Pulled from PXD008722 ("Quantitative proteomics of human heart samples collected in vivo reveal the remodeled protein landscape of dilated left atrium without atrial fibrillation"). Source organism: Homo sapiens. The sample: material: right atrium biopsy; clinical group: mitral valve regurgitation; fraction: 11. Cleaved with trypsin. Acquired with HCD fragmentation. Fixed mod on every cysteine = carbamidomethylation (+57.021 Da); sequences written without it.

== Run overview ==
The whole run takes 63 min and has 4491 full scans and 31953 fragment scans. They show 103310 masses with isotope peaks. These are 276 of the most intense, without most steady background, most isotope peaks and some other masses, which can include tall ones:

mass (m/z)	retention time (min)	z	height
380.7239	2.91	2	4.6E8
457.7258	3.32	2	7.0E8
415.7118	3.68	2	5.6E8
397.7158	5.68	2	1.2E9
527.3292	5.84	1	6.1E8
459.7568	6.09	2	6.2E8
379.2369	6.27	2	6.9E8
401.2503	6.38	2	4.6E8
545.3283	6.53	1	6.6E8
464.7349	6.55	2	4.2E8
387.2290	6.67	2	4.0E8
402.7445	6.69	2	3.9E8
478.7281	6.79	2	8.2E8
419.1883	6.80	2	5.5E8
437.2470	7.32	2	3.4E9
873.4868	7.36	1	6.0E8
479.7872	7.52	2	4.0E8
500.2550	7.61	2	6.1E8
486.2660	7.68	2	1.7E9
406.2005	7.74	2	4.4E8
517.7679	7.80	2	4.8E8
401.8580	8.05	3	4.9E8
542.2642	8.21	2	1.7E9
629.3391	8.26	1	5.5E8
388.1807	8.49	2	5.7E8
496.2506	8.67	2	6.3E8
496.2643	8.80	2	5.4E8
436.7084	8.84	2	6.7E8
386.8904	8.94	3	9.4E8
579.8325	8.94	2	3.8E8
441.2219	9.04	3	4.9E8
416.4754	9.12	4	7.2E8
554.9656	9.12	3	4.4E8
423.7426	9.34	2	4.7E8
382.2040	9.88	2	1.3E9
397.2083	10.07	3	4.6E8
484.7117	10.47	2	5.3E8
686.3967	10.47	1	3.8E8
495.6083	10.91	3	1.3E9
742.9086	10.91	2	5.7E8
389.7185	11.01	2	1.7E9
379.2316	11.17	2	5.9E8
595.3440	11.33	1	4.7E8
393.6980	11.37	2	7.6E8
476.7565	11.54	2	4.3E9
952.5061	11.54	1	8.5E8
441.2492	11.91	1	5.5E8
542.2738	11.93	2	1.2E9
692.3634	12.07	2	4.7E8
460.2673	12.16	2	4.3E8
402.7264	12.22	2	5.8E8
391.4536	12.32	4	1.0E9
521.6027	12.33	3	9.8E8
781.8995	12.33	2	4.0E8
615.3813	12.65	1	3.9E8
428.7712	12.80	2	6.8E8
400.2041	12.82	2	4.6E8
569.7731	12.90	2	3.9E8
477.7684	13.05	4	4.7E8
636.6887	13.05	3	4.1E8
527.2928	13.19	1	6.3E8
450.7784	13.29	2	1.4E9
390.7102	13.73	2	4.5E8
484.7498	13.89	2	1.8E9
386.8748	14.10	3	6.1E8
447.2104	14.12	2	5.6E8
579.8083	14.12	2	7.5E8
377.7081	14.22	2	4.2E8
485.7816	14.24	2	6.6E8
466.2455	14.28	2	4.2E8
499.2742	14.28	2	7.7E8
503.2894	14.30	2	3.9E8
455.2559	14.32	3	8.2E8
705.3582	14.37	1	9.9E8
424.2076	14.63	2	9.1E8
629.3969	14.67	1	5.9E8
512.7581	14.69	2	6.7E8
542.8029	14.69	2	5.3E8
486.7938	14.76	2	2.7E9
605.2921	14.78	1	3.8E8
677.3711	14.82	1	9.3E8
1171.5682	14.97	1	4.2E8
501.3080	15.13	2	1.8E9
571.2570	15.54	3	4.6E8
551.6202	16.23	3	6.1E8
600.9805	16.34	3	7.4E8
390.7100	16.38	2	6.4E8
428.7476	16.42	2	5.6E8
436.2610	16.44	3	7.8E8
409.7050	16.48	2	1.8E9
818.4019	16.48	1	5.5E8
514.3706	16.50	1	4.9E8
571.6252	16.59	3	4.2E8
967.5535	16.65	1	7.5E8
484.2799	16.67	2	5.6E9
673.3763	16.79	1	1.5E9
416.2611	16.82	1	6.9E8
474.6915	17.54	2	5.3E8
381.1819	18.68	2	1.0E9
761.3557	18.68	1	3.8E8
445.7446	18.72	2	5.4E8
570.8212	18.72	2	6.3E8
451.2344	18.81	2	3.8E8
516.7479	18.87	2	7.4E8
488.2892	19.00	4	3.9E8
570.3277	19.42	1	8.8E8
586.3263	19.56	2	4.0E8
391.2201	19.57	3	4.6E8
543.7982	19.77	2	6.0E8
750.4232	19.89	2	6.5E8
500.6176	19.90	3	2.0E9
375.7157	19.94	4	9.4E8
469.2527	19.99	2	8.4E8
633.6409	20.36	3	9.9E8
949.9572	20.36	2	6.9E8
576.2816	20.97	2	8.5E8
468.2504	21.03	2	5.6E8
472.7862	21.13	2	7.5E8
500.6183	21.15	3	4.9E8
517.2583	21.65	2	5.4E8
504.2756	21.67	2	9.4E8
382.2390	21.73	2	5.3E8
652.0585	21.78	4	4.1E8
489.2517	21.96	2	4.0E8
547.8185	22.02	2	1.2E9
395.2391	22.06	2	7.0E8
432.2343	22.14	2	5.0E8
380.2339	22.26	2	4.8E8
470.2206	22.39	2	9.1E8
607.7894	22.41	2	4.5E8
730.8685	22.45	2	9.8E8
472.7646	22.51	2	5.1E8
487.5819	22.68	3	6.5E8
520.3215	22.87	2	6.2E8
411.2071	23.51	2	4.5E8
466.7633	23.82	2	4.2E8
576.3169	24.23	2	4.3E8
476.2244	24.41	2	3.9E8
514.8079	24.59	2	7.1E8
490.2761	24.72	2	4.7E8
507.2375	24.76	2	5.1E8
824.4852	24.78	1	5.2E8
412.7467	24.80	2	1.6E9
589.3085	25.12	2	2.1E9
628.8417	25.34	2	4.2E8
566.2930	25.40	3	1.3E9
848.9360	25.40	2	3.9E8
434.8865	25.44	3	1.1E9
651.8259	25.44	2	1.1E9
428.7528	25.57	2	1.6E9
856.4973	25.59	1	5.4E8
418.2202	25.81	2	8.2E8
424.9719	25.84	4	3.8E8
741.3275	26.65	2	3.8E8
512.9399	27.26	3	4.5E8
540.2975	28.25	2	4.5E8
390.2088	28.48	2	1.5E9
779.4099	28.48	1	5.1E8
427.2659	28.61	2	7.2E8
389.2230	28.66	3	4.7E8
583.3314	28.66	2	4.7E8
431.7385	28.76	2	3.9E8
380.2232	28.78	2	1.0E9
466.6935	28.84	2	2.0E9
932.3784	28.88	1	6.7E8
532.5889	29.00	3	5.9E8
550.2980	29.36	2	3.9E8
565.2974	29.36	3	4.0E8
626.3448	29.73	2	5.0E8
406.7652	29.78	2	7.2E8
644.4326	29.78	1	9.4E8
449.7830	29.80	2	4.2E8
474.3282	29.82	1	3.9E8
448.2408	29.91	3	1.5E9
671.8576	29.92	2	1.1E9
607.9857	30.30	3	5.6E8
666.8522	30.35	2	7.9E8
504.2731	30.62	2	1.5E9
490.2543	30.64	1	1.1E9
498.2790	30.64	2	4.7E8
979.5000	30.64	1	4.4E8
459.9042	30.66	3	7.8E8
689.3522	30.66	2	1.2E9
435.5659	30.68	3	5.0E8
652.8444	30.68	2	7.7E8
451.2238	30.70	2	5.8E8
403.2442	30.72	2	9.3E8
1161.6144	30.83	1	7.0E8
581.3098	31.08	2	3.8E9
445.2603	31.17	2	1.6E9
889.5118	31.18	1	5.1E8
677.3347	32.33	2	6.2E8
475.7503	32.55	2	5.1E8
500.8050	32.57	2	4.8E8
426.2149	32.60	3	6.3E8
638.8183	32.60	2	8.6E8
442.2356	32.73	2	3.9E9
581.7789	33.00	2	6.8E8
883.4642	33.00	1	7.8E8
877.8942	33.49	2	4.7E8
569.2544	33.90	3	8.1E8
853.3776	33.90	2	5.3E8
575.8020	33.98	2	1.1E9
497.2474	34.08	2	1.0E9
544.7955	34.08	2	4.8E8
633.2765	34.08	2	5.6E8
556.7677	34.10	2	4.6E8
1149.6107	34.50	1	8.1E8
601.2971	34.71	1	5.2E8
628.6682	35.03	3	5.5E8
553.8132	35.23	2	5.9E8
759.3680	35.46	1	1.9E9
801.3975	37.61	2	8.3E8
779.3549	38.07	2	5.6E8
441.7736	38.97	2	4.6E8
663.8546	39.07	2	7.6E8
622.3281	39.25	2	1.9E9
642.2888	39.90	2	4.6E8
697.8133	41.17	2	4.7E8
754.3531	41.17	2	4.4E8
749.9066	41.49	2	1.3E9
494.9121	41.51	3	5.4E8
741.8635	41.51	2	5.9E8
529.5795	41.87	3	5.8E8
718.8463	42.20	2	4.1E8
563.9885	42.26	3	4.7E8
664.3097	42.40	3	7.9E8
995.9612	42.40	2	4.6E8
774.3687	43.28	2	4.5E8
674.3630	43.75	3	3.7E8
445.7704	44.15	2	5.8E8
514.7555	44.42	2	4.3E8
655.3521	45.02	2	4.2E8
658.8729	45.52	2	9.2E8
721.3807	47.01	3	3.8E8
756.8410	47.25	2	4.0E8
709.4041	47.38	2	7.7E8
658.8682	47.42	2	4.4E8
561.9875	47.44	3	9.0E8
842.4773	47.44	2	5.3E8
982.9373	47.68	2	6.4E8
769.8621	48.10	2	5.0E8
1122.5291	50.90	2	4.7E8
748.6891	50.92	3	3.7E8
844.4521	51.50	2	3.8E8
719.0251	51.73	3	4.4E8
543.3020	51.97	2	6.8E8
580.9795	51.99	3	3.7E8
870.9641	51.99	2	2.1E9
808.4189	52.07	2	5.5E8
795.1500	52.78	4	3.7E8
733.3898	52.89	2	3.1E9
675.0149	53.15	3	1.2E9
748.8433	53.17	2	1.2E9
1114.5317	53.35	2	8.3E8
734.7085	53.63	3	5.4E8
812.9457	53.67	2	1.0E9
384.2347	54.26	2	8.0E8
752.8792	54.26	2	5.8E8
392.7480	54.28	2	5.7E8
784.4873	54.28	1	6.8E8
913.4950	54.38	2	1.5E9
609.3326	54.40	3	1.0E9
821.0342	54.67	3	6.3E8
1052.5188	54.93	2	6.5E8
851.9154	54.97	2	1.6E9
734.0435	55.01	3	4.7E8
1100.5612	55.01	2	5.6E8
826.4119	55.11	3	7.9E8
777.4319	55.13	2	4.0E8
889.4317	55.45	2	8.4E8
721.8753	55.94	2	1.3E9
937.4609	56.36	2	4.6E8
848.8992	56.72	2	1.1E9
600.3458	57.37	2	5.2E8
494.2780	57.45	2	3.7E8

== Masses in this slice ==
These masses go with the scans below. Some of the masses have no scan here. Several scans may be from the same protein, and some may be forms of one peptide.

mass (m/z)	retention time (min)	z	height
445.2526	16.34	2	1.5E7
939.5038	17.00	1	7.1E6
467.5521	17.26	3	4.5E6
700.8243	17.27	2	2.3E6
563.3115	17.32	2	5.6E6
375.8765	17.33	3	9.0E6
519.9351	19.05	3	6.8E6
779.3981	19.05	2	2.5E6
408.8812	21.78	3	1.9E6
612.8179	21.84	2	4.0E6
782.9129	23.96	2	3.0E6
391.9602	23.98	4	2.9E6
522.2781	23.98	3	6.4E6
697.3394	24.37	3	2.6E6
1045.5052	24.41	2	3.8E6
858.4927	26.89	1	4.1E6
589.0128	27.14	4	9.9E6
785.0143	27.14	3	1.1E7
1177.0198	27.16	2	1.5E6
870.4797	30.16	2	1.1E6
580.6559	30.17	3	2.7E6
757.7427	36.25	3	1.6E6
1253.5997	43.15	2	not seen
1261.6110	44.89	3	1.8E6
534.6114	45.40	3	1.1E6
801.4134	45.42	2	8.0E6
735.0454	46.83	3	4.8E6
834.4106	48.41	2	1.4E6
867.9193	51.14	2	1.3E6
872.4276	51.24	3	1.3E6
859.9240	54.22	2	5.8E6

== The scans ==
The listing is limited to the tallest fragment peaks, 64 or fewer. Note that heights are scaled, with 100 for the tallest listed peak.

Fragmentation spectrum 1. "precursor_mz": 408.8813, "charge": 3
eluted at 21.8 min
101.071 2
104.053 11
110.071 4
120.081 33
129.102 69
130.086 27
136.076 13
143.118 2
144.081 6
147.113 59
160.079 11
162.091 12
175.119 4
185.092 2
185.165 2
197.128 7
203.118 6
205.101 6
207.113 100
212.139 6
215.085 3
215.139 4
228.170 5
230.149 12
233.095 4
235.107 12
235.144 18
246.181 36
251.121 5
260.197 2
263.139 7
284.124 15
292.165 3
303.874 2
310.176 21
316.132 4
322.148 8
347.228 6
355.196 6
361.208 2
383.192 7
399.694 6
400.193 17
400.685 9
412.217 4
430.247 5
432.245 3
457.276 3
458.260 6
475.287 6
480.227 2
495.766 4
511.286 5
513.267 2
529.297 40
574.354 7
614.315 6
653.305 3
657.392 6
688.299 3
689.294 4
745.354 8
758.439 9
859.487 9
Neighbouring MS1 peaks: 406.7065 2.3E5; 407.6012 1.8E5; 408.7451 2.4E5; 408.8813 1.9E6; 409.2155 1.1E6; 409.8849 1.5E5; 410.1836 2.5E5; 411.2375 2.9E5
Peptide: SFMTTKPADVK (very high, 99%)
Source protein: Cardiomyopathy-associated protein 5 (CMYA5, Q8N3K9)
Peak annotations:
207.11,a2
129.10,y1-H2O
147.11,y1
529.30,y5
246.18,y2
120.08,imm. F
130.09,y1-NH3
284.12,PAD internal
230.15,TK internal
235.11,b2
104.05,imm. M
758.44,y7
859.49,y8
383.19,PADV internal
657.39,y6
205.10,MT-CO internal
212.14,TK-H2O internal
511.29,y5-H2O
228.17,y2-H2O
430.25,y8 2+
495.77,y9 2+
412.22,KPAD internal
233.10,MT internal
215.09,MT-H2O internal
432.25,y4
361.21,y3

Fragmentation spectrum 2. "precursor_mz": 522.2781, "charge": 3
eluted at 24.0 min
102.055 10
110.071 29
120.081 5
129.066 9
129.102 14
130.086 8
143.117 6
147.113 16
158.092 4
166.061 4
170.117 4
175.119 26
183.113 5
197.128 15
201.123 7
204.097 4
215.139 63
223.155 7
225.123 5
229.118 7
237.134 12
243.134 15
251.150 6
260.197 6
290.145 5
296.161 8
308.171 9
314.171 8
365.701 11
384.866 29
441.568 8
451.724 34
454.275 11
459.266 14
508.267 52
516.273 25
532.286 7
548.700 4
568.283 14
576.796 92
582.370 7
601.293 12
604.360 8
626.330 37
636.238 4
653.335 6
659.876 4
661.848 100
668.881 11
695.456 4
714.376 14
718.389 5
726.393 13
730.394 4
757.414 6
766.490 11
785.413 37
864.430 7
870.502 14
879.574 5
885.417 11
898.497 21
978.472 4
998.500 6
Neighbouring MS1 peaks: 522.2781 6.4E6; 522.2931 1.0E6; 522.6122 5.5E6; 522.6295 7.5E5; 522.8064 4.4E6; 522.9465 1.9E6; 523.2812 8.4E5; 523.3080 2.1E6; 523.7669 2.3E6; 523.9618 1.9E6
Peptide: EIAVHIGDRDNAVR (very high, 99%)
Source protein: Cytoskeleton-associated protein 5 (CKAP5, Q14008)
Peak annotations:
661.85,y12 2+
576.80,y10 2+
215.14,a2
508.27,y9 2+
626.33,y11 2+
451.72,y8 2+
110.07,imm. H
175.12,y1
516.27,parent-H2O 3+
243.13,b2
459.27,y4
568.28,y10-NH3 2+
237.13,VH internal
885.42,y8-NH3
365.70,y6 2+
102.06,a1
308.17,AVH internal
314.17,b3
296.16,b3-H2O
441.57,y12 3+
532.29,b5-H2O
223.16,HI-CO internal
653.34,y12-NH3 2+
998.50,y9-NH3
251.15,HI internal
225.12,b2-H2O
718.39,y13 2+
158.09,y1-NH3
730.39,y6

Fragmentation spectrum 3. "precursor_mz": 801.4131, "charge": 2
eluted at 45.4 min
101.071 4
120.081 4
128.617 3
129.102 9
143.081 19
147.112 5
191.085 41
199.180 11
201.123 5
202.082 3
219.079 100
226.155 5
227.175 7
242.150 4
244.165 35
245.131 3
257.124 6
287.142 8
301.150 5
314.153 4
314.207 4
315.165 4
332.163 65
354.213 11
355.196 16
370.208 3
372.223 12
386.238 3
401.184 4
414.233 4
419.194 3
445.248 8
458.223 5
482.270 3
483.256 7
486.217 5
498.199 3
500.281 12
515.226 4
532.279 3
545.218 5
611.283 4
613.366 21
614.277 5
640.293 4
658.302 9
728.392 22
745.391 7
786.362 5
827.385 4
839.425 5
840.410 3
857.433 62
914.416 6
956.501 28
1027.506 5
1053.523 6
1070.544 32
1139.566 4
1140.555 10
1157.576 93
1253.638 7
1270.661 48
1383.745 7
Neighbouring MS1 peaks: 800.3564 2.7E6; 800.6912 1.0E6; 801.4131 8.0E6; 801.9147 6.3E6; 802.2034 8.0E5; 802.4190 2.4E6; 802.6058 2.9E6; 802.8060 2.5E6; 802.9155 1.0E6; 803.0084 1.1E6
Peptide: SMILSNVEDLQQPK (very high, 99%)
Source protein: Cardiomyopathy-associated protein 5 (CMYA5, Q8N3K9)
Peak annotations:
219.08,b2
1157.58,y10
332.16,b3
857.43,y7
1270.66,y11
191.09,a2
244.17,y2
1070.54,y9
956.50,y8
728.39,y6
613.37,y5
355.20,y3-NH3
500.28,y4
372.22,y3
354.21,y3-H2O
199.18,IL-CO internal
1140.56,y10-NH3
129.10,y1-H2O
445.25,b4
745.39,b7
1253.64,y11-NH3
1383.75,y12
483.26,y4-NH3
227.18,IL internal
1053.52,y9-NH3
257.12,QQ internal
147.11,y1
839.43,y7-H2O
226.16,y2-H2O
486.22,EDLQ internal
201.12,LS internal
301.15,SNV internal
314.21,ILS internal
242.15,LQ internal
1139.57,y10-H2O
314.15,b3-H2O
101.07,imm. Q
315.17,LSN internal
414.23,LSNV internal
482.27,y4-H2O
202.08,SN internal
840.41,y7-NH3
532.28,b5
245.13,MI internal
370.21,LQQ internal

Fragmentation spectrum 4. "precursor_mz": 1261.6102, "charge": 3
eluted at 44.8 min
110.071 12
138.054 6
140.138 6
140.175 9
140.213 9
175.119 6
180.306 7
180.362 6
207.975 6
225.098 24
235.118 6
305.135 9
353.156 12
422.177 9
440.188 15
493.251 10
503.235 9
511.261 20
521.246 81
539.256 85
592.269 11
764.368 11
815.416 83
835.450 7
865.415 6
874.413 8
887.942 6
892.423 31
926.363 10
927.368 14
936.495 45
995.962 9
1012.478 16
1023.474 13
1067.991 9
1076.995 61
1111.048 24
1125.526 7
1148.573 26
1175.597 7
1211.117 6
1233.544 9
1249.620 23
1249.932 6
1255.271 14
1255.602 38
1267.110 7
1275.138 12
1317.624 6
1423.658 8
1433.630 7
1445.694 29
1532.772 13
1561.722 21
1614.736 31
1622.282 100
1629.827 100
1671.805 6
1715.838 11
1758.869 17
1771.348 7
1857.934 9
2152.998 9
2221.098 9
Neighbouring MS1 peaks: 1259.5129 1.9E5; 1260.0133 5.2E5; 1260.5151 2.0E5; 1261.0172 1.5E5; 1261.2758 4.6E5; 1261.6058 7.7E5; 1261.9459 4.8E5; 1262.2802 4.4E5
Peptide: HSQSVPQQPEDEAKPHEVEPPSVTPDTPATMFLR selected as M+1 (very high, 99%)
Source protein: Cardiomyopathy-associated protein 5 (CMYA5, Q8N3K9)
Peak annotations:
1629.83,y15
1622.28,y29 2+
539.26,b5
815.42,y15 2+
521.25,b5-H2O
1077.00,b19 2+
936.50,y8
1255.60,parent-NH3 3+
892.42,b8
1445.69,y26 2+
1148.57,y10
225.10,b2
1111.05,y20 2+
1249.62,y11
1561.72,b14
511.26,a5
1758.87,y16
1012.48,b18 2+
440.19,b4
1255.27,parent-H2O 3+
1532.77,y14
353.16,b3
110.07,imm. H
1275.14,y23 2+
592.27,PHEVE internal
764.37,b7
493.25,TMFL internal
1233.54,b11
1067.99,b19-H2O 2+
2153.00,b19
1857.93,y17
2221.10,y20
422.18,b4-H2O
1423.66,b26 2+
874.41,b8-H2O
835.45,y7
1433.63,b13
1125.53,b20 2+
1267.11,b23 2+
1671.81,y30 2+
235.12,PH internal
175.12,y1
1317.62,b24 2+

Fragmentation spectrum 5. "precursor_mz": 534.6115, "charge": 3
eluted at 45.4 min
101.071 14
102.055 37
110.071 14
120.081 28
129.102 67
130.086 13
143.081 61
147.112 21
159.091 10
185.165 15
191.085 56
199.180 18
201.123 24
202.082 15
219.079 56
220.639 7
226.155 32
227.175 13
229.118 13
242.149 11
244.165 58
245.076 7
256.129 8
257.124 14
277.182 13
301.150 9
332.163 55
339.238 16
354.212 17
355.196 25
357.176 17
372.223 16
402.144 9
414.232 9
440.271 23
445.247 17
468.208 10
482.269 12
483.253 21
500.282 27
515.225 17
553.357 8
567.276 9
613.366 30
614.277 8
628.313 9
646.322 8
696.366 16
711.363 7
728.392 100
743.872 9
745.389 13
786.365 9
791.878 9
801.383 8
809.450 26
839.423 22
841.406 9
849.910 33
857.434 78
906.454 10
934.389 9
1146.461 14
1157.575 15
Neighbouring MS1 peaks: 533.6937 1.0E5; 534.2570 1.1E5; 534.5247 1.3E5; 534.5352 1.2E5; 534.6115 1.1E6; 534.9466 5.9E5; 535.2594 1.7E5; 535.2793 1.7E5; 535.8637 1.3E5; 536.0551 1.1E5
Same neutral mass as scan 3, at another charge and at about the same time. Recurring here: that scan's y1, y2, y3, y4, y5, y6, y7 and y10.
Peptide: SMILSNVEDLQQPK (very high, 99%)
Source protein: Cardiomyopathy-associated protein 5 (CMYA5, Q8N3K9)
Peak annotations:
728.39,y6
857.43,y7
129.10,y1-H2O
244.17,y2
191.09,a2
219.08,b2
332.16,b3
102.06,imm. E
226.16,y2-H2O
613.37,y5
500.28,y4
355.20,y3-NH3
201.12,LS internal
839.42,y7-H2O
483.25,y4-NH3
147.11,y1
199.18,IL-CO internal
357.18,DLQ internal
445.25,b4
354.21,y3-H2O
372.22,y3
202.08,SN internal
1157.58,y10
101.07,imm. Q
257.12,QQ internal
130.09,y1-NH3
227.18,IL internal
745.39,b7
229.12,VE internal
482.27,y4-H2O
242.15,LQ internal
301.15,SNV internal
628.31,b6-H2O
414.23,LSNV internal
646.32,b6
711.36,y6-NH3
245.08,ED internal

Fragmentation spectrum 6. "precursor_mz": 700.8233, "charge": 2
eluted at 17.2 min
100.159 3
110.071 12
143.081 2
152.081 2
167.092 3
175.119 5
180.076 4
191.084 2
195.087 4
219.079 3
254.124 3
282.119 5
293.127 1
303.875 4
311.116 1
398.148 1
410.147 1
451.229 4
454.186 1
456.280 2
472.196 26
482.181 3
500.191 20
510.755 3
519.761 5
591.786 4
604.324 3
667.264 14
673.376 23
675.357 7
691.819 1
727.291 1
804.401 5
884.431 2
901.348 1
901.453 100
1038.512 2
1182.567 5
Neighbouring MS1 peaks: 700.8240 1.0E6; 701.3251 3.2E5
Peptide: SMSGHPEAAQMVR (very high, 99%)
Source protein: Cytoskeleton-associated protein 5 (CKAP5, Q14008)
Peak annotations:
901.45,y8
472.20,a5
500.19,b5
110.07,imm. H
675.36,y6
175.12,y1
1182.57,y11
804.40,y7
519.76,y9 2+
282.12,SGH internal
451.23,y8 2+
591.79,y11 2+
195.09,GH internal
482.18,b5-H2O
510.76,y9-H2O 2+
167.09,GH-CO internal
604.32,y5
219.08,b2
884.43,y8-NH3
191.08,a2
1038.51,y9
143.08,AA internal
691.82,parent-H2O 2+

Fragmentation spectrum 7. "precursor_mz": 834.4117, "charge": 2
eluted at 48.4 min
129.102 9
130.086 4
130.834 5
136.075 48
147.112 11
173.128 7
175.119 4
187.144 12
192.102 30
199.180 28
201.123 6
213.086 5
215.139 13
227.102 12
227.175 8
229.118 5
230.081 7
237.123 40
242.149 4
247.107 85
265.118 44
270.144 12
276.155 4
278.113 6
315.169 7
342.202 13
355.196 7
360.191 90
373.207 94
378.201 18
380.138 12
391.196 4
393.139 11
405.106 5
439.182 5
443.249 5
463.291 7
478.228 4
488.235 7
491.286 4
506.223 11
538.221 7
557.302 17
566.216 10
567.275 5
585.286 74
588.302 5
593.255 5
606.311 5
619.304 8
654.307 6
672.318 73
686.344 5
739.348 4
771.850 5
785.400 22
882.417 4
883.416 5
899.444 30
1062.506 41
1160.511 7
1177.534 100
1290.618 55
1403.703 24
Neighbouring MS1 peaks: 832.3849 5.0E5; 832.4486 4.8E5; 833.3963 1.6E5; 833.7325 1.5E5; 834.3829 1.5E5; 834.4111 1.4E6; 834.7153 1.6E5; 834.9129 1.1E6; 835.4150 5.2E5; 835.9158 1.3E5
Peptide: YTLIDYNISPDPEK (very high, 99%)
Source protein: Cardiomyopathy-associated protein 5 (CMYA5, Q8N3K9)
Peak annotations:
1177.53,y10
373.21,y3
360.19,b3-H2O
247.11,b2-H2O
585.29,y5
672.32,y6
1290.62,y11
136.08,imm. Y
265.12,b2
1062.51,y9
237.12,a2
899.44,y8
199.18,LI-CO internal
1403.70,y12
785.40,y7
378.20,b3
342.20,LID internal
215.14,TL internal
227.10,PE internal
187.14,TL-CO internal
147.11,y1
506.22,IDYN internal
393.14,DYN internal
129.10,y1-H2O
227.18,LI internal
488.24,y4
463.29,a4
355.20,y3-H2O
1160.51,y10-NH3
173.13,IS-CO internal
654.31,y6-H2O
278.11,YN internal
201.12,IS internal
439.18,PDPE internal
567.28,y5-H2O
213.09,PD internal
588.30,b5-H2O
883.42,b7
229.12,ID internal
443.25,TLID internal
606.31,b5
478.23,YNIS internal
882.42,y8-NH3
276.16,y2
391.20,YNI internal
130.09,y1-NH3
491.29,b4

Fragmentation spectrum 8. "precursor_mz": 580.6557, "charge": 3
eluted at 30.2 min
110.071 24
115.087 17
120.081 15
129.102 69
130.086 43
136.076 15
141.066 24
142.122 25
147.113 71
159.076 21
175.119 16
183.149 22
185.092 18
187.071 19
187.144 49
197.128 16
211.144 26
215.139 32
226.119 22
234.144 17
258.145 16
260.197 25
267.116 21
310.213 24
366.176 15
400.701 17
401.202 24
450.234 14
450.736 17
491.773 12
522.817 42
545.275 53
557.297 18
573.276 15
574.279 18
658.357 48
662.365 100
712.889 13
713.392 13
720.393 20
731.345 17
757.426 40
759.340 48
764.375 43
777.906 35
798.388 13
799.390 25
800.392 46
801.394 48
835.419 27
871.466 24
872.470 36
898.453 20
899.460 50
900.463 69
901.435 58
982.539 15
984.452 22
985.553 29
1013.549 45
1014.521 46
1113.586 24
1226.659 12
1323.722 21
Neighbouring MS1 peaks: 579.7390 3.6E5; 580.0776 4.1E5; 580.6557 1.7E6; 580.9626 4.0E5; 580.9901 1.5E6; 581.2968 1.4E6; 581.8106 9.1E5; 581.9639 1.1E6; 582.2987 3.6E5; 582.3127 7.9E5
Peptide: ITTTPIVLHSASSGVEK (very high, 99%)
Source protein: Cardiomyopathy-associated protein 5 (CMYA5, Q8N3K9)
Peak annotations:
662.37,y13 2+
147.11,y1
129.10,y1-H2O
901.44,y9
187.14,a2
1014.52,y10
764.38,y8
130.09,y1-NH3
215.14,b2
110.07,imm. H
401.20,TTTP internal
310.21,PIV internal
1113.59,y11
1323.72,y13
557.30,y11 2+
197.13,b2-H2O
258.15,y2-H2O
713.39,y14 2+ 13C
712.89,y14 2+

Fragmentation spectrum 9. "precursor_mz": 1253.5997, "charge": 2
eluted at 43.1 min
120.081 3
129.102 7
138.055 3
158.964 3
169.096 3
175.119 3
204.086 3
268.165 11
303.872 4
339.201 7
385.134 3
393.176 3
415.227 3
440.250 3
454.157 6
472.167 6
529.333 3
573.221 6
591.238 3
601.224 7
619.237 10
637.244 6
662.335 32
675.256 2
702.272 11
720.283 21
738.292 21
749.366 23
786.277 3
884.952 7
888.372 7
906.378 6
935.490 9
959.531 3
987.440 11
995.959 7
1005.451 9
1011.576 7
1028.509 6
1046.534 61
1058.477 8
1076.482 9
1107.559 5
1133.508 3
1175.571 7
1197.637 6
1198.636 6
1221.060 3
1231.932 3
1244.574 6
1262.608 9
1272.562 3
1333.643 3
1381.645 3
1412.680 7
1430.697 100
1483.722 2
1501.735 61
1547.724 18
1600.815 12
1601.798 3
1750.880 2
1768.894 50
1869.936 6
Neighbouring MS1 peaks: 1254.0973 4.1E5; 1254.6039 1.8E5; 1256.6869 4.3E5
Peptide: EDTGSFTPAVAPASEPSLSPSTTEK (high, 90%)
Source protein: Cardiomyopathy-associated protein 5 (CMYA5, Q8N3K9)
Peak annotations:
1430.70,y14
1501.74,y15
1046.53,y10
1768.89,y18
662.34,y6
749.37,y7
720.28,b7-H2O
738.29,b7
1600.82,y16
987.44,b10-H2O
268.17,PAV internal
619.24,b6-H2O
1005.45,b10
1076.48,b11
1262.61,y12
1058.48,b11-H2O
339.20,PAVA internal
884.95,y18 2+
1412.68,y14-H2O
129.10,y1-H2O
888.37,b9-H2O
1175.57,y11
472.17,b5-H2O
637.24,b6
1244.57,b13
1869.94,y19
906.38,b9
120.08,imm. F
385.13,b4-H2O
1333.64,y13
169.10,PA internal
393.18,TGSF internal
1750.88,y18-H2O
1483.72,y15-H2O

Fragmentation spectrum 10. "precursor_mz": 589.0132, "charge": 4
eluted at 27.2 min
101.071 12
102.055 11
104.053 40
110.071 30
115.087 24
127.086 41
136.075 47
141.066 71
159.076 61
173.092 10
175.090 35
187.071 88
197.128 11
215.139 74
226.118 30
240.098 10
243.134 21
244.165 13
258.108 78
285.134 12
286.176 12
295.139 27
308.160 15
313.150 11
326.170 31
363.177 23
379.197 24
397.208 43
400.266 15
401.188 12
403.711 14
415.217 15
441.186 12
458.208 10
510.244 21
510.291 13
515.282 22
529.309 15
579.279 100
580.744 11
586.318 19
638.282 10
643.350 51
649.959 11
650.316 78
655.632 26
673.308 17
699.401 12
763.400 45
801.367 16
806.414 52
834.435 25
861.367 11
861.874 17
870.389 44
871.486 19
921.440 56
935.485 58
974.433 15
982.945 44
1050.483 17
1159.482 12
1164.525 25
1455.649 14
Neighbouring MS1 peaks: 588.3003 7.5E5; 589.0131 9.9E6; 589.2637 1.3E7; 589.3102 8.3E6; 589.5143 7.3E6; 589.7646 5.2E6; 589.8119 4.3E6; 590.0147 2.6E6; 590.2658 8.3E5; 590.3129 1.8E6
Peptide: ADAMPQHFYQNEDYNERPK (very high, 99%)
Source protein: Cardiomyopathy-associated protein 5 (CMYA5, Q8N3K9)
Peak annotations:
187.07,b2
258.11,b3
159.08,a2
921.44,y7
806.41,y6
643.35,y5
136.08,imm. Y
982.95,y15 2+
870.39,y13 2+
104.05,imm. M
110.07,imm. H
226.12,PQ internal
655.63,y15 3+
1164.53,y9
363.18,PQH internal
510.24,PQHF internal
673.31,PQHFY internal
1050.48,y8
861.87,y13-NH3 2+
801.37,PQHFYQ internal
974.43,y15-NH3 2+
400.27,y3
529.31,y4
1455.65,y11
403.71,y6 2+
244.17,y2
101.07,imm. Q
285.13,HF internal
441.19,b8-NH3 2+
102.06,imm. E
638.28,y10-NH3 2+
240.10,b3-H2O
Probable second peptide in the scan: EITALAPSTM(+15.99)K/2 at m/z 589.31, with b2 243.13, b4 415.22, y5 579.28, y6 650.32, y7 763.40, y8 834.44, y9 935.49

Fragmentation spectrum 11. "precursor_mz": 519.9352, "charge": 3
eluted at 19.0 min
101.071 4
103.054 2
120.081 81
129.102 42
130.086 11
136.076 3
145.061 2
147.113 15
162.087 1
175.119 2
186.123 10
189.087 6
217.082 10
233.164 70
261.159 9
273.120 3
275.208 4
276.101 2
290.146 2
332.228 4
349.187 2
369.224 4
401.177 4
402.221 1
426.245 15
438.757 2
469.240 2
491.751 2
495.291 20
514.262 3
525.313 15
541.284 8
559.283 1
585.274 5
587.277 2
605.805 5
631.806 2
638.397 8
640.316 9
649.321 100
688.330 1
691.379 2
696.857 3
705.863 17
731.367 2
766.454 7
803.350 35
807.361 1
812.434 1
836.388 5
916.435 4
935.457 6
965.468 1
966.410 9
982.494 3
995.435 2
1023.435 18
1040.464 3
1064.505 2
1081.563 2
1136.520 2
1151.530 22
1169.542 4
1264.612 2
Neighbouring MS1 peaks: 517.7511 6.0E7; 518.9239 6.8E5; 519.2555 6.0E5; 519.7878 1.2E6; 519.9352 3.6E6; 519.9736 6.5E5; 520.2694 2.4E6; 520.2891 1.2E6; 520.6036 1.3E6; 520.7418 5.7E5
Peptide: FISEVSREDYGKK (very high, 99%)
Source protein: Cardiomyopathy-associated protein 5 (CMYA5, Q8N3K9)
Peak annotations:
649.32,y11 2+
120.08,imm. F
233.16,a2
129.10,y1-H2O
495.29,y4
705.86,y12 2+
147.11,y1
130.09,y1-NH3
186.12,GK internal
217.08,SE internal
640.32,y11-H2O 2+
261.16,b2
541.28,y9 2+
189.09,SE-CO internal
605.81,y10 2+
332.23,y3
275.21,y2
401.18,RED internal
982.49,y8
696.86,y12-H2O 2+
136.08,imm. Y
514.26,parent-NH3 3+
1081.56,y9
491.75,y8 2+
349.19,YGK internal
965.47,y8-NH3

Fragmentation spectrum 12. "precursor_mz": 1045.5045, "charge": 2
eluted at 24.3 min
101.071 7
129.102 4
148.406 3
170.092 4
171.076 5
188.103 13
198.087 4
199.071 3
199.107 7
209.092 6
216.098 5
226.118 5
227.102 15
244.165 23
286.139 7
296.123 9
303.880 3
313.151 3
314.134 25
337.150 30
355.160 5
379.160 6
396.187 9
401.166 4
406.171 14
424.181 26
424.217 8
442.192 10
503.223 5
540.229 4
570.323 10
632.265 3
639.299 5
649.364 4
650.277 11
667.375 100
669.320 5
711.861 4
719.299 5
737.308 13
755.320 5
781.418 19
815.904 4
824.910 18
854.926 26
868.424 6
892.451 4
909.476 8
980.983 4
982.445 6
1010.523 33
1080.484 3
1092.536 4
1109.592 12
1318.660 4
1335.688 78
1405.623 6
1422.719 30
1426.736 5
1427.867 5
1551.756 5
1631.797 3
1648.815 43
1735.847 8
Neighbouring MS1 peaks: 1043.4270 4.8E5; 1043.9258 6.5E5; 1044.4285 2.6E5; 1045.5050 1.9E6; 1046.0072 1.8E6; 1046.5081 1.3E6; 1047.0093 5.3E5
Peptide: EPQSPESPEVTQNPPTQPK (very high, 99%)
Source protein: Cardiomyopathy-associated protein 5 (CMYA5, Q8N3K9)
Peak annotations:
667.38,y6
1335.69,y12
1648.82,y15
1010.52,y9
1422.72,y13
337.15,b3-H2O
424.18,b4-H2O
314.13,SPE internal
244.17,y2
781.42,y7
824.91,y15 2+
227.10,b2
188.10,QS-CO internal
737.31,b7-H2O
1109.59,y10
650.28,b6-H2O
570.32,y5
442.19,b4
296.12,SPE-H2O internal
424.22,PPTQ internal
909.48,y8
1735.85,y16
101.07,imm. Q
199.11,a2
209.09,b2-H2O
868.42,y16 2+
1405.62,b13-H2O
216.10,QS internal
669.32,PEVTQN internal
755.32,b7
226.12,PQ internal
1551.76,y14
639.30,PESPEV internal
355.16,b3
649.36,y6-H2O
1318.66,y12-NH3
892.45,y8-NH3
711.86,y13 2+
980.98,y18 2+
401.17,SPES internal
129.10,y1-H2O
198.09,QS-H2O internal
540.23,PESPE internal
815.90,y15-H2O 2+
313.15,PQS internal
1080.48,b10
1631.80,y15-NH3

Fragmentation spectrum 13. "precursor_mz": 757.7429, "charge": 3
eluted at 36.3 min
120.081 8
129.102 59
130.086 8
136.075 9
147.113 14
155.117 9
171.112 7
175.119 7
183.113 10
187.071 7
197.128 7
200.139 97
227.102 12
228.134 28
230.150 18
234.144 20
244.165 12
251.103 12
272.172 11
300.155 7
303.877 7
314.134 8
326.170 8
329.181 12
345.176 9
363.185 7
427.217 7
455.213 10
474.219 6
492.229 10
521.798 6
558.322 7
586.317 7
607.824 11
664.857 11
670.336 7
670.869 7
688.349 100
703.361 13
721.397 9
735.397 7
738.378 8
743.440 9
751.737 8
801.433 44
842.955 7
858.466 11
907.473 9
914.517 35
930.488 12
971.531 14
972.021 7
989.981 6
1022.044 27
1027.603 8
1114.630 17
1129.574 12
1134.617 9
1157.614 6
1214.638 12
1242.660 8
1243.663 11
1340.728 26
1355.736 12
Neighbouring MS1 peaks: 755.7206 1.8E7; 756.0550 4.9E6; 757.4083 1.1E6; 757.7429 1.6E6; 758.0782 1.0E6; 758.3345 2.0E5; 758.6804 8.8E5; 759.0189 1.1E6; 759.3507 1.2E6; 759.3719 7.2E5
Peptide: NITKESEKPESIILPVEESK selected as M+1 (very high, 99%)
Source protein: Cardiomyopathy-associated protein 5 (CMYA5, Q8N3K9)
Peak annotations:
688.35,y6
200.14,a2
129.10,y1-H2O
801.43,y7
914.52,y8
228.13,b2
1022.04,y18 2+
1340.73,y12
234.14,y2
230.15,TK internal
1114.63,y10
147.11,y1
227.10,PE internal
930.49,b8
329.18,b3
492.23,y4
455.21,PVEE internal
345.18,y3-H2O
907.47,y16 2+
326.17,PVE internal
751.74,parent-NH3 3+
314.13,PES internal
130.09,y1-NH3
1027.60,y9
363.19,y3
427.22,PESI internal
670.87,y12 2+
558.32,a5
197.13,PV internal
670.34,y6-H2O
735.40,b13 2+
842.96,y15 2+
586.32,b5
474.22,y4-H2O

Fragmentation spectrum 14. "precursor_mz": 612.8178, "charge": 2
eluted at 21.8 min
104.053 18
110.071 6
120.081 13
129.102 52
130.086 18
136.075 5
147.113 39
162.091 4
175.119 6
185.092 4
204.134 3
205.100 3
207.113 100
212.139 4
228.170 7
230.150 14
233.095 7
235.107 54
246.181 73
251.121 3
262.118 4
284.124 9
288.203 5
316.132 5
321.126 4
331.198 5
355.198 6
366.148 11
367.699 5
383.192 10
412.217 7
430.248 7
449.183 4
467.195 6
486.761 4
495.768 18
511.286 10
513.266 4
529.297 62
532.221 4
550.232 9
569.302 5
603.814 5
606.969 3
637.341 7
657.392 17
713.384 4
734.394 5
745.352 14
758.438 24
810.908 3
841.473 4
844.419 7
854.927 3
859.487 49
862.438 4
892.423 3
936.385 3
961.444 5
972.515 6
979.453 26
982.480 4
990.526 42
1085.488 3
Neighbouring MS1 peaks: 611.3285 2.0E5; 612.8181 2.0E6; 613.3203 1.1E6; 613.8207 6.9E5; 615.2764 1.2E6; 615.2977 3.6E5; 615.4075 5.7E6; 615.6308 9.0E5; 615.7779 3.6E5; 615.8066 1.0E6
The same neutral mass as scan 1, in a different charge state and at about the same time. The peaks in common include scan 1's y1, y2, y5, y6, y7, y8, y8 2+ and y9 2+.
Peptide: SFMTTKPADVK (very high, 99%)
Source protein: Cardiomyopathy-associated protein 5 (CMYA5, Q8N3K9)
Peak annotations:
207.11,a2
246.18,y2
529.30,y5
235.11,b2
129.10,y1-H2O
859.49,y8
990.53,y9
147.11,y1
979.45,b9
758.44,y7
495.77,y9 2+
130.09,y1-NH3
104.05,imm. M
657.39,y6
230.15,TK internal
120.08,imm. F
366.15,b3
383.19,PADV internal
511.29,y5-H2O
550.23,b5-H2O
284.12,PAD internal
430.25,y8 2+
228.17,y2-H2O
233.10,MT internal
412.22,KPAD internal
972.52,y9-H2O
467.20,b4
569.30,y10 2+
331.20,TTK internal
603.81,parent-H2O 2+
961.44,b9-H2O
486.76,y9-H2O 2+
212.14,TK-H2O internal
449.18,b4-H2O
841.47,y8-H2O
205.10,MT-CO internal

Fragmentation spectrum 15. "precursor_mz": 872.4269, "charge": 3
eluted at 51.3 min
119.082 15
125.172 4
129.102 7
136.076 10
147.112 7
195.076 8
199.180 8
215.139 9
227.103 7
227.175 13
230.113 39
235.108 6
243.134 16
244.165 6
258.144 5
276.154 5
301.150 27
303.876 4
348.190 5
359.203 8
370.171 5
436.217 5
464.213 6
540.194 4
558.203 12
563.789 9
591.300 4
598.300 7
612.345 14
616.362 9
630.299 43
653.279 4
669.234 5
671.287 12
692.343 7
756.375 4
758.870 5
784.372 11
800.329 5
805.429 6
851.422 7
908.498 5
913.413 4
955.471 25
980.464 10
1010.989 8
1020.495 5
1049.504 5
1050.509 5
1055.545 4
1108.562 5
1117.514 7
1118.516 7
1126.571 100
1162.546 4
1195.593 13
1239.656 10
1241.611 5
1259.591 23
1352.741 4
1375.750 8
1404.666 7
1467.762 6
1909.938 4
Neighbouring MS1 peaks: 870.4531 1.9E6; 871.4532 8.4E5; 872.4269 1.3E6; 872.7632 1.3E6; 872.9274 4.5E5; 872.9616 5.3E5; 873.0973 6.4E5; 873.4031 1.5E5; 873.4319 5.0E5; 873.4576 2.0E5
Peptide: TQAYLEPESEDLIPSHLTSEVEK (very high, 99%)
Source protein: Cardiomyopathy-associated protein 5 (CMYA5, Q8N3K9)
Peak annotations:
1126.57,y10
230.11,b2
301.15,b3
955.47,y17 2+
243.13,LE internal
227.18,LI internal
671.29,PESEDL internal
558.20,PESED internal
1239.66,y11
136.08,imm. Y
215.14,LT internal
563.79,y10 2+
199.18,LI-CO internal
1010.99,y18-H2O 2+
129.10,y1-H2O
147.11,y1
692.34,y6
227.10,EP internal
1467.76,y13
235.11,AY internal
464.21,b4
805.43,y7
1108.56,y10-H2O
348.19,AYL internal
436.22,a4
258.14,y2-H2O
276.15,y2
1909.94,y17
1352.74,y12
591.30,y5

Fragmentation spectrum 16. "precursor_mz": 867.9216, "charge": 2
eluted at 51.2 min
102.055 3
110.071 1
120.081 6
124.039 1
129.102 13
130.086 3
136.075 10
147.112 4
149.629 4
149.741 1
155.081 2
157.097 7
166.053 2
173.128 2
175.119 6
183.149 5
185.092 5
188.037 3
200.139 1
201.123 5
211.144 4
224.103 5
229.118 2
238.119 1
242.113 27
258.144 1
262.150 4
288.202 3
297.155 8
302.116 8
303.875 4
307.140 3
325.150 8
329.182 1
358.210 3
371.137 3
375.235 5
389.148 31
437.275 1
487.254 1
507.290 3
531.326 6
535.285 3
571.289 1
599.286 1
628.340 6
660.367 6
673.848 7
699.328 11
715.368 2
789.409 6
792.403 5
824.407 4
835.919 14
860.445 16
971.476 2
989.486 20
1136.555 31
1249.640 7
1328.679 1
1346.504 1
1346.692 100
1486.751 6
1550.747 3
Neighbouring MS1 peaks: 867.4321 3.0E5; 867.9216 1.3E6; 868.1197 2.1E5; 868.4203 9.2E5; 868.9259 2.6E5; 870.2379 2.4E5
Peptide: SPGM(+15.99)PLFEAEEGVLSR (very high, 99%)
Source protein: Cardiomyopathy-associated protein 5 (CMYA5, Q8N3K9)
Peak annotations:
1346.69,y12
389.15,b4
1136.56,y10
242.11,b3
989.49,y9
860.45,y8
835.92,parent-CH4SO 2+
325.15,b4-CH4SO
302.12,PGM(+15.99) internal
1249.64,y11
673.85,y12 2+
157.10,a2
175.12,y1
531.33,y5
789.41,y7
660.37,y6
1486.75,y14-CH4SO
120.08,imm. F
224.10,b3-H2O
183.15,PL-CO internal
375.24,y3
201.12,LS internal
792.40,y15-CH4SO 2+
185.09,b2
211.14,PL internal
824.41,y15 2+
262.15,y2
371.14,b4-H2O
535.29,b6-CH4SO
102.06,imm. E
1550.75,y14
358.21,y3-NH3
971.48,y9-H2O
155.08,PG internal
173.13,LS-CO internal
571.29,a6
1328.68,y12-H2O
599.29,b6
487.25,PLFE internal

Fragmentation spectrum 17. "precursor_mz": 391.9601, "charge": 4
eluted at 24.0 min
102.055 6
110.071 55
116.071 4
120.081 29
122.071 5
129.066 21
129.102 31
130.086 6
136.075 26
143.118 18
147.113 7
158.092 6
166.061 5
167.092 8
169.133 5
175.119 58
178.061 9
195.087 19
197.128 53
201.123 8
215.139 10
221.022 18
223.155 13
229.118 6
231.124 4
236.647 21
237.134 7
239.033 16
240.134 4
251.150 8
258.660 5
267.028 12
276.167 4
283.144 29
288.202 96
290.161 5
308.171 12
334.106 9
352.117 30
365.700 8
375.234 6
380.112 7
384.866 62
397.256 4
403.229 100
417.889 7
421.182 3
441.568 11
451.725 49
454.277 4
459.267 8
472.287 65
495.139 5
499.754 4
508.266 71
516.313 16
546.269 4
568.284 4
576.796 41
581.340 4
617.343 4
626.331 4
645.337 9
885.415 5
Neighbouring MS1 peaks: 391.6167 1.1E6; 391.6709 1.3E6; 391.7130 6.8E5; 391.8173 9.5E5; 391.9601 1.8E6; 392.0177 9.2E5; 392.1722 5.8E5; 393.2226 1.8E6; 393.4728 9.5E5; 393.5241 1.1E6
Same neutral mass as scan 2, at another charge and at about the same time. Shared peaks include scan 2's y1, y4, y6 2+, y8 2+, y9 2+, y10 2+, y11 2+ and y12 3+.
Peptide: EIAVHIGDRDNAVR (very high, 99%)
Source protein: Cytoskeleton-associated protein 5 (CKAP5, Q14008)
Peak annotations:
508.27,y9 2+
384.87,y10 3+
175.12,y1
110.07,imm. H
451.73,y8 2+
576.80,y10 2+
308.17,AVH internal
441.57,y12 3+
215.14,a2
459.27,y4
365.70,y6 2+
417.89,y11 3+
102.06,a1
158.09,y1-NH3
885.42,y8-NH3
568.28,y10-NH3 2+
499.75,y9-NH3 2+
626.33,y11 2+

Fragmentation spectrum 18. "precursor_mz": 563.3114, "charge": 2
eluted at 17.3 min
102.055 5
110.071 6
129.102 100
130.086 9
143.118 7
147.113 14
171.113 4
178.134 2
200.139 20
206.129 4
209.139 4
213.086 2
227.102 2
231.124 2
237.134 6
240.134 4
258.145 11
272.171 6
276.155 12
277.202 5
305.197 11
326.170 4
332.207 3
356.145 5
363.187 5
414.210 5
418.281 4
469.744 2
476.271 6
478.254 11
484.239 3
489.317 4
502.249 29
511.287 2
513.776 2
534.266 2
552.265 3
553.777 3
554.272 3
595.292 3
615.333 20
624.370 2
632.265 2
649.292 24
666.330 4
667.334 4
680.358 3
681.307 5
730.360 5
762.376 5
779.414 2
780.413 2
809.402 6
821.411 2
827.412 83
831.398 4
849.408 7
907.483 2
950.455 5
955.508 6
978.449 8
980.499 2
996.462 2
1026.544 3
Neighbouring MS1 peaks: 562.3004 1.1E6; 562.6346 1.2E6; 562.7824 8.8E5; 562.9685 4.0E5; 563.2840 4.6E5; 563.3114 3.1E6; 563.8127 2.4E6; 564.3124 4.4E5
Peptide: VAKPDLPEEK (very high, 99%)
Source protein: Cardiomyopathy-associated protein 5 (CMYA5, Q8N3K9)
Peak annotations:
129.10,y1-H2O
827.41,y7
502.25,y4
615.33,y5
200.14,AK internal
147.11,y1
276.16,y2
478.25,y8 2+
258.15,y2-H2O
130.09,y1-NH3
143.12,a2
955.51,y8
809.40,y7-H2O
414.21,y7 2+
681.31,PDLPEE internal
730.36,y6
102.06,imm. E
356.15,PEE internal
326.17,PDL internal
171.11,b2
552.27,PDLPE internal
1026.54,y9
484.24,y4-H2O
624.37,b6
469.74,y8-NH3 2+
227.10,PE internal
213.09,PD internal
513.78,y9 2+
511.29,b5
Probable second peptide in the scan: RTFEDISEK/2 at m/z 562.78, with y3 363.19, y4 476.27, b4 534.27, b5 649.29, b6 762.38, b7 849.41, b8 978.45

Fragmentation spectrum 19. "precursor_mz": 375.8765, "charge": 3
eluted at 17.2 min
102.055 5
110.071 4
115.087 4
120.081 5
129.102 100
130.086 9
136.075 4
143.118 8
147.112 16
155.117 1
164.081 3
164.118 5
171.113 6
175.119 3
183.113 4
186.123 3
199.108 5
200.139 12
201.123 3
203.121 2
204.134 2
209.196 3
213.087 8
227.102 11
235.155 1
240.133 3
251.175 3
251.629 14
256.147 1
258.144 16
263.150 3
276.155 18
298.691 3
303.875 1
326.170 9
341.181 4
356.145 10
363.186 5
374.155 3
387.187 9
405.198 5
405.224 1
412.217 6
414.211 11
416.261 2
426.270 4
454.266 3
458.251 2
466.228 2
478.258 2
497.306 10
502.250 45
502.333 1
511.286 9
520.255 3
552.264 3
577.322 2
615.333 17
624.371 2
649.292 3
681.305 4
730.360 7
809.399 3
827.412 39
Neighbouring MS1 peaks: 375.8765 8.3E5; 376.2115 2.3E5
The same neutral mass as scan 18, at another charge and at about the same time. Shared peaks include scan 18's y1, y2, y4, y5, y6, y7, y7 2+ and y8 2+.
Peptide: VAKPDLPEEK (very high, 99%)
Source protein: Cardiomyopathy-associated protein 5 (CMYA5, Q8N3K9)
Peak annotations:
129.10,y1-H2O
502.25,y4
827.41,y7
276.16,y2
615.33,y5
147.11,y1
258.14,y2-H2O
251.63,y4 2+
200.14,AK internal
414.21,y7 2+
227.10,PE internal
356.15,PEE internal
511.29,b5
387.19,y3-H2O
130.09,y1-NH3
326.17,PDL internal
143.12,a2
213.09,PD internal
730.36,y6
171.11,b2
412.22,AKPD internal
405.20,y3
102.06,imm. E
199.11,PE-CO internal
341.18,KPD internal
681.31,PDLPEE internal
809.40,y7-H2O
552.26,PDLPE internal
454.27,KPDL internal
624.37,b6
478.26,y8 2+
256.15,b5 2+

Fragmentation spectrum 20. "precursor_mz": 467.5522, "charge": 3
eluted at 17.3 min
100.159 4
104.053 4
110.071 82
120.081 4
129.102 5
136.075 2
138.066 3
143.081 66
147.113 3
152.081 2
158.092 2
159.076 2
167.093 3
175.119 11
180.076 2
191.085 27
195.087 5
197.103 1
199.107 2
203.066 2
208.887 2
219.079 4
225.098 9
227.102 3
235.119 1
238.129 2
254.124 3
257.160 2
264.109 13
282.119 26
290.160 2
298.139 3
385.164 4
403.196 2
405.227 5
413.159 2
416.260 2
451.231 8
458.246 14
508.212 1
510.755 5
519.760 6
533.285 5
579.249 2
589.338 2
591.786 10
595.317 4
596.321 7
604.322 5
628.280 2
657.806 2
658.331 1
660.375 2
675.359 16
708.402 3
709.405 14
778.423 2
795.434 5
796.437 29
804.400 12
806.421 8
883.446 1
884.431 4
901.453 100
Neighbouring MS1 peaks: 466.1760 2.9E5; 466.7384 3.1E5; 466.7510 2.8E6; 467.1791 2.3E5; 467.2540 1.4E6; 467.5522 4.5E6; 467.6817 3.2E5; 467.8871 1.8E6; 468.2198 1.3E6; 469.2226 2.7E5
Same neutral mass as scan 6, at another charge and at about the same time. The peaks in common include that scan's y1, y5, y6, y7, y8, y8 2+, y9 2+ and y11 2+.
Peptide: SMSGHPEAAQMVR (very high, 99%)
Source protein: Cytoskeleton-associated protein 5 (CKAP5, Q14008)
Peak annotations:
901.45,y8
110.07,imm. H
143.08,AA internal
191.09,a2
282.12,SGH internal
675.36,y6
264.11,SGH-H2O internal
804.40,y7
175.12,y1
591.79,y11 2+
451.23,y8 2+
519.76,y9 2+
604.32,y5
510.76,y9-H2O 2+
533.29,y4
405.23,y3
195.09,GH internal
884.43,y8-NH3
219.08,b2
104.05,imm. M
227.10,PE internal
167.09,GH-CO internal
298.14,PEA internal
199.11,PE-CO internal
413.16,MSGH internal
257.16,y2-NH3
158.09,y1-NH3
658.33,y6-NH3
235.12,HP internal
883.45,y8-H2O

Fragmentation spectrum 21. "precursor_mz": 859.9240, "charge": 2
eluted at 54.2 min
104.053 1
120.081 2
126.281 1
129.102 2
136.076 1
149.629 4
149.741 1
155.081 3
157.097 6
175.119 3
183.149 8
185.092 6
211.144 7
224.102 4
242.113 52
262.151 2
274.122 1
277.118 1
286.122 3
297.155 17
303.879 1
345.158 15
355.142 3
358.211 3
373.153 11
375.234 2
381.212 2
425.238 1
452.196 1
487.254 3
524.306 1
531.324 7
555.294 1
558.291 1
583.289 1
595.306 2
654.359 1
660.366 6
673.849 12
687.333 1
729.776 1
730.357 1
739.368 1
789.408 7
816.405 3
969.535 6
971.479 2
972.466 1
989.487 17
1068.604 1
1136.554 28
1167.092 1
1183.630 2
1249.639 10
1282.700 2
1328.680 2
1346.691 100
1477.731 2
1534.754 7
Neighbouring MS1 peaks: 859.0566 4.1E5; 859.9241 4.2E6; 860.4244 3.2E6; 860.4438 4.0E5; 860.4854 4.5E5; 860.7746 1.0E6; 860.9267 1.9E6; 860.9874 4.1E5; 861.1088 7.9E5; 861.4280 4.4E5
Relative to scan 16, the neutral mass is about 16.00 Da lighter. Shared peaks include scan 16's y5, y6, y7, y9, y10, y11, y12 and y12 2+. Shifted by that mass, divided by the ion's charge: that scan's b4 to 373.15, b6 to 583.29, y14 to 1534.75, y15 2+ to 816.41.
Peptide: SPGMPLFEAEEGVLSR (very high, 99%)
Source protein: Cardiomyopathy-associated protein 5 (CMYA5, Q8N3K9)
Peak annotations:
1346.69,y12
242.11,b3
1136.55,y10
989.49,y9
345.16,a4
673.85,y12 2+
373.15,b4
1249.64,y11
183.15,PL-CO internal
531.32,y5
1534.75,y14
211.14,PL internal
789.41,y7
660.37,y6
185.09,b2
157.10,a2
224.10,b3-H2O
355.14,b4-H2O
286.12,PGM internal
487.25,PLFE internal
155.08,PG internal
175.12,y1
358.21,y3-NH3
816.41,y15 2+
120.08,imm. F
375.23,y3
1477.73,y13
1328.68,y12-H2O
971.48,y9-H2O
262.15,y2
558.29,PLFEA internal
972.47,y9-NH3
687.33,PLFEAE internal
583.29,b6
104.05,imm. M
277.12,FE internal
739.37,y13 2+
730.36,b7
555.29,a6
452.20,b5-H2O

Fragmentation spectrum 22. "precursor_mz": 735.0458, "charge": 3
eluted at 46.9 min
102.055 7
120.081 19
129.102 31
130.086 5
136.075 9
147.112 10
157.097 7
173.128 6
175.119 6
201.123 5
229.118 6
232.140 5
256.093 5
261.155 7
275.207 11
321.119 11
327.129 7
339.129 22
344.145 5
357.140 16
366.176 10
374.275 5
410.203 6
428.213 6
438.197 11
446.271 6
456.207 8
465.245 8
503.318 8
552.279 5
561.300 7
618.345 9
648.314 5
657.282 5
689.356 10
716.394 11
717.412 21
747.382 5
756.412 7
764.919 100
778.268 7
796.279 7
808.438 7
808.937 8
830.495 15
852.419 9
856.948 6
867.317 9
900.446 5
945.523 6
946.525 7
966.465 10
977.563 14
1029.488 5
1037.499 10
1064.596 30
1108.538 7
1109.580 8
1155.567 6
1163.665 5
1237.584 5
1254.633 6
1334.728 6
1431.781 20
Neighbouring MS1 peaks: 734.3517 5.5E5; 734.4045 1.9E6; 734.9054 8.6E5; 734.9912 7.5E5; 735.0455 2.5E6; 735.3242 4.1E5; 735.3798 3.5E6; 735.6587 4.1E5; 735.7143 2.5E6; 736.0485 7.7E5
Peptide: EGSTVNSPPGNVSFIVDEVKK (very high, 99%)
Source protein: Cardiomyopathy-associated protein 5 (CMYA5, Q8N3K9)
Peak annotations:
764.92,y14 2+
129.10,y1-H2O
1064.60,y9
717.41,y6
1431.78,y13
120.08,imm. F
357.14,b4-H2O
830.50,y7
977.56,y8
275.21,y2
716.39,y13 2+
366.18,PPGN internal
147.11,y1
618.35,y5
456.21,b5-H2O
503.32,y4
465.25,PPGNV internal
808.94,y15 2+ 13C
808.44,y15 2+
756.41,y14-NH3 2+
102.06,a1
173.13,TV-CO internal
1334.73,y12
856.95,y16-NH3 2+
229.12,EV internal
552.28,PPGNVS internal
256.09,b3-H2O
201.12,TV internal
657.28,b7-H2O
374.28,y3
1163.67,y10
344.15,VDE internal
130.09,y1-NH3

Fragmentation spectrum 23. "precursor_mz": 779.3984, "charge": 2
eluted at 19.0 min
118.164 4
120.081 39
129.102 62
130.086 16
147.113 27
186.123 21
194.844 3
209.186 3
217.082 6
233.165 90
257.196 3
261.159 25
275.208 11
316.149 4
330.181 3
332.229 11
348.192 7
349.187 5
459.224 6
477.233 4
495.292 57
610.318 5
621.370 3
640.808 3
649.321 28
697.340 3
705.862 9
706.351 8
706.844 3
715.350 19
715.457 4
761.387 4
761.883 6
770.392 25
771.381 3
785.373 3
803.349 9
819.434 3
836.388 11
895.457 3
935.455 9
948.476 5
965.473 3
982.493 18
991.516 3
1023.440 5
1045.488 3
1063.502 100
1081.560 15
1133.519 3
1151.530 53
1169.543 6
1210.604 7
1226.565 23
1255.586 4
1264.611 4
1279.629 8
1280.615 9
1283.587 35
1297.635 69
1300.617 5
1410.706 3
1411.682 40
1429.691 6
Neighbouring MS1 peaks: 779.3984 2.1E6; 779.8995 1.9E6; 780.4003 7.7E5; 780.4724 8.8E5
The same neutral mass as scan 11, at another charge and at about the same time. Shared peaks include that scan's y1, y2, y3, y4, y8, y9, y11 2+ and y12 2+.
Peptide: FISEVSREDYGKK (very high, 99%)
Source protein: Cardiomyopathy-associated protein 5 (CMYA5, Q8N3K9)
Peak annotations:
1063.50,b9
233.17,a2
1297.64,y11
129.10,y1-H2O
495.29,y4
1411.68,b12
120.08,imm. F
1283.59,b11
649.32,y11 2+
147.11,y1
770.39,parent-H2O 2+
261.16,b2
1226.57,b10
186.12,GK internal
982.49,y8
130.09,y1-NH3
1081.56,y9
332.23,y3
275.21,y2
705.86,y12 2+
1280.62,y11-NH3
706.35,b12 2+
1279.63,y11-H2O
1210.60,y10
348.19,b3
459.22,b4-H2O
217.08,SE internal
349.19,YGK internal
948.48,b8
610.32,y5
316.15,SEV internal
1255.59,a11
477.23,b4
640.81,y11-NH3 2+
965.47,y8-NH3
697.34,b12-H2O 2+
1045.49,b9-H2O
819.43,b7
1410.71,y12
257.20,y2-H2O
895.46,y7
330.18,b3-H2O

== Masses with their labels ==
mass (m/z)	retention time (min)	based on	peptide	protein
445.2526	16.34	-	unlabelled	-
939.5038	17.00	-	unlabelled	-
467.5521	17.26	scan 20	SMSGHPEAAQMVR	CKAP5
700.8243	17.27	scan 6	SMSGHPEAAQMVR	CKAP5
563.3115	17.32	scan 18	VAKPDLPEEK	CMYA5
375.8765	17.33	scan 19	VAKPDLPEEK	CMYA5
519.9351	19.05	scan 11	FISEVSREDYGKK	CMYA5
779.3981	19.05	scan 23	FISEVSREDYGKK	CMYA5
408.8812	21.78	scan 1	SFMTTKPADVK	CMYA5
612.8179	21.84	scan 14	SFMTTKPADVK	CMYA5
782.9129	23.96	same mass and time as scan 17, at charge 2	EIAVHIGDRDNAVR	CKAP5
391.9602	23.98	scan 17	EIAVHIGDRDNAVR	CKAP5
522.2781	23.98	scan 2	EIAVHIGDRDNAVR	CKAP5
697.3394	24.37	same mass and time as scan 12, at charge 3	EPQSPESPEVTQNPPTQPK	CMYA5
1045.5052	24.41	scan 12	EPQSPESPEVTQNPPTQPK	CMYA5
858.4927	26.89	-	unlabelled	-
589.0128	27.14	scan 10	ADAMPQHFYQNEDYNERPK	CMYA5
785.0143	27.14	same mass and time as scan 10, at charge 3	ADAMPQHFYQNEDYNERPK	CMYA5
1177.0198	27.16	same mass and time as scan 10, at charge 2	ADAMPQHFYQNEDYNERPK	CMYA5
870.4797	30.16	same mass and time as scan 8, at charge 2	ITTTPIVLHSASSGVEK	CMYA5
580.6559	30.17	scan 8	ITTTPIVLHSASSGVEK	CMYA5
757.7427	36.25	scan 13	NITKESEKPESIILPVEESK selected as M+1	CMYA5
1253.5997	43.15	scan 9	EDTGSFTPAVAPASEPSLSPSTTEK	CMYA5
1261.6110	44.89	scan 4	HSQSVPQQPEDEAKPHEVEPPSVTPDTPATMFLR selected as M+1	CMYA5
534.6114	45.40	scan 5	SMILSNVEDLQQPK	CMYA5
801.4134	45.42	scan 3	SMILSNVEDLQQPK	CMYA5
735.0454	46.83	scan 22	EGSTVNSPPGNVSFIVDEVKK	CMYA5
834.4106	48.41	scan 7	YTLIDYNISPDPEK	CMYA5
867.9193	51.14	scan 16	SPGM(+15.99)PLFEAEEGVLSR	CMYA5
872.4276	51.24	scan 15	TQAYLEPESEDLIPSHLTSEVEK	CMYA5
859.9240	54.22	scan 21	SPGMPLFEAEEGVLSR	CMYA5

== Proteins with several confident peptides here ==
- Scans 1, 3, 4, 5, 7, 8, 9, 10, 11, 12, 13, 14, 15, 16, 18, 19, 21, 22 and 23: 14 peptides of Cardiomyopathy-associated protein 5 (CMYA5, Q8N3K9). These scans cover residues 110-130, 359-392, 737-761, 1115-1137, 1309-1325, 1868-1878, 2142-2170, 2266-2292, 2399-2418, 2510-2528, 3056-3069 and 3152-3167 of its 4069 residues.
- Scans 2, 6, 17 and 20: 2 peptides of Cytoskeleton-associated protein 5 (CKAP5, Q14008). These scans cover residues 1370-1383 and 1469-1481 of its 2032 residues.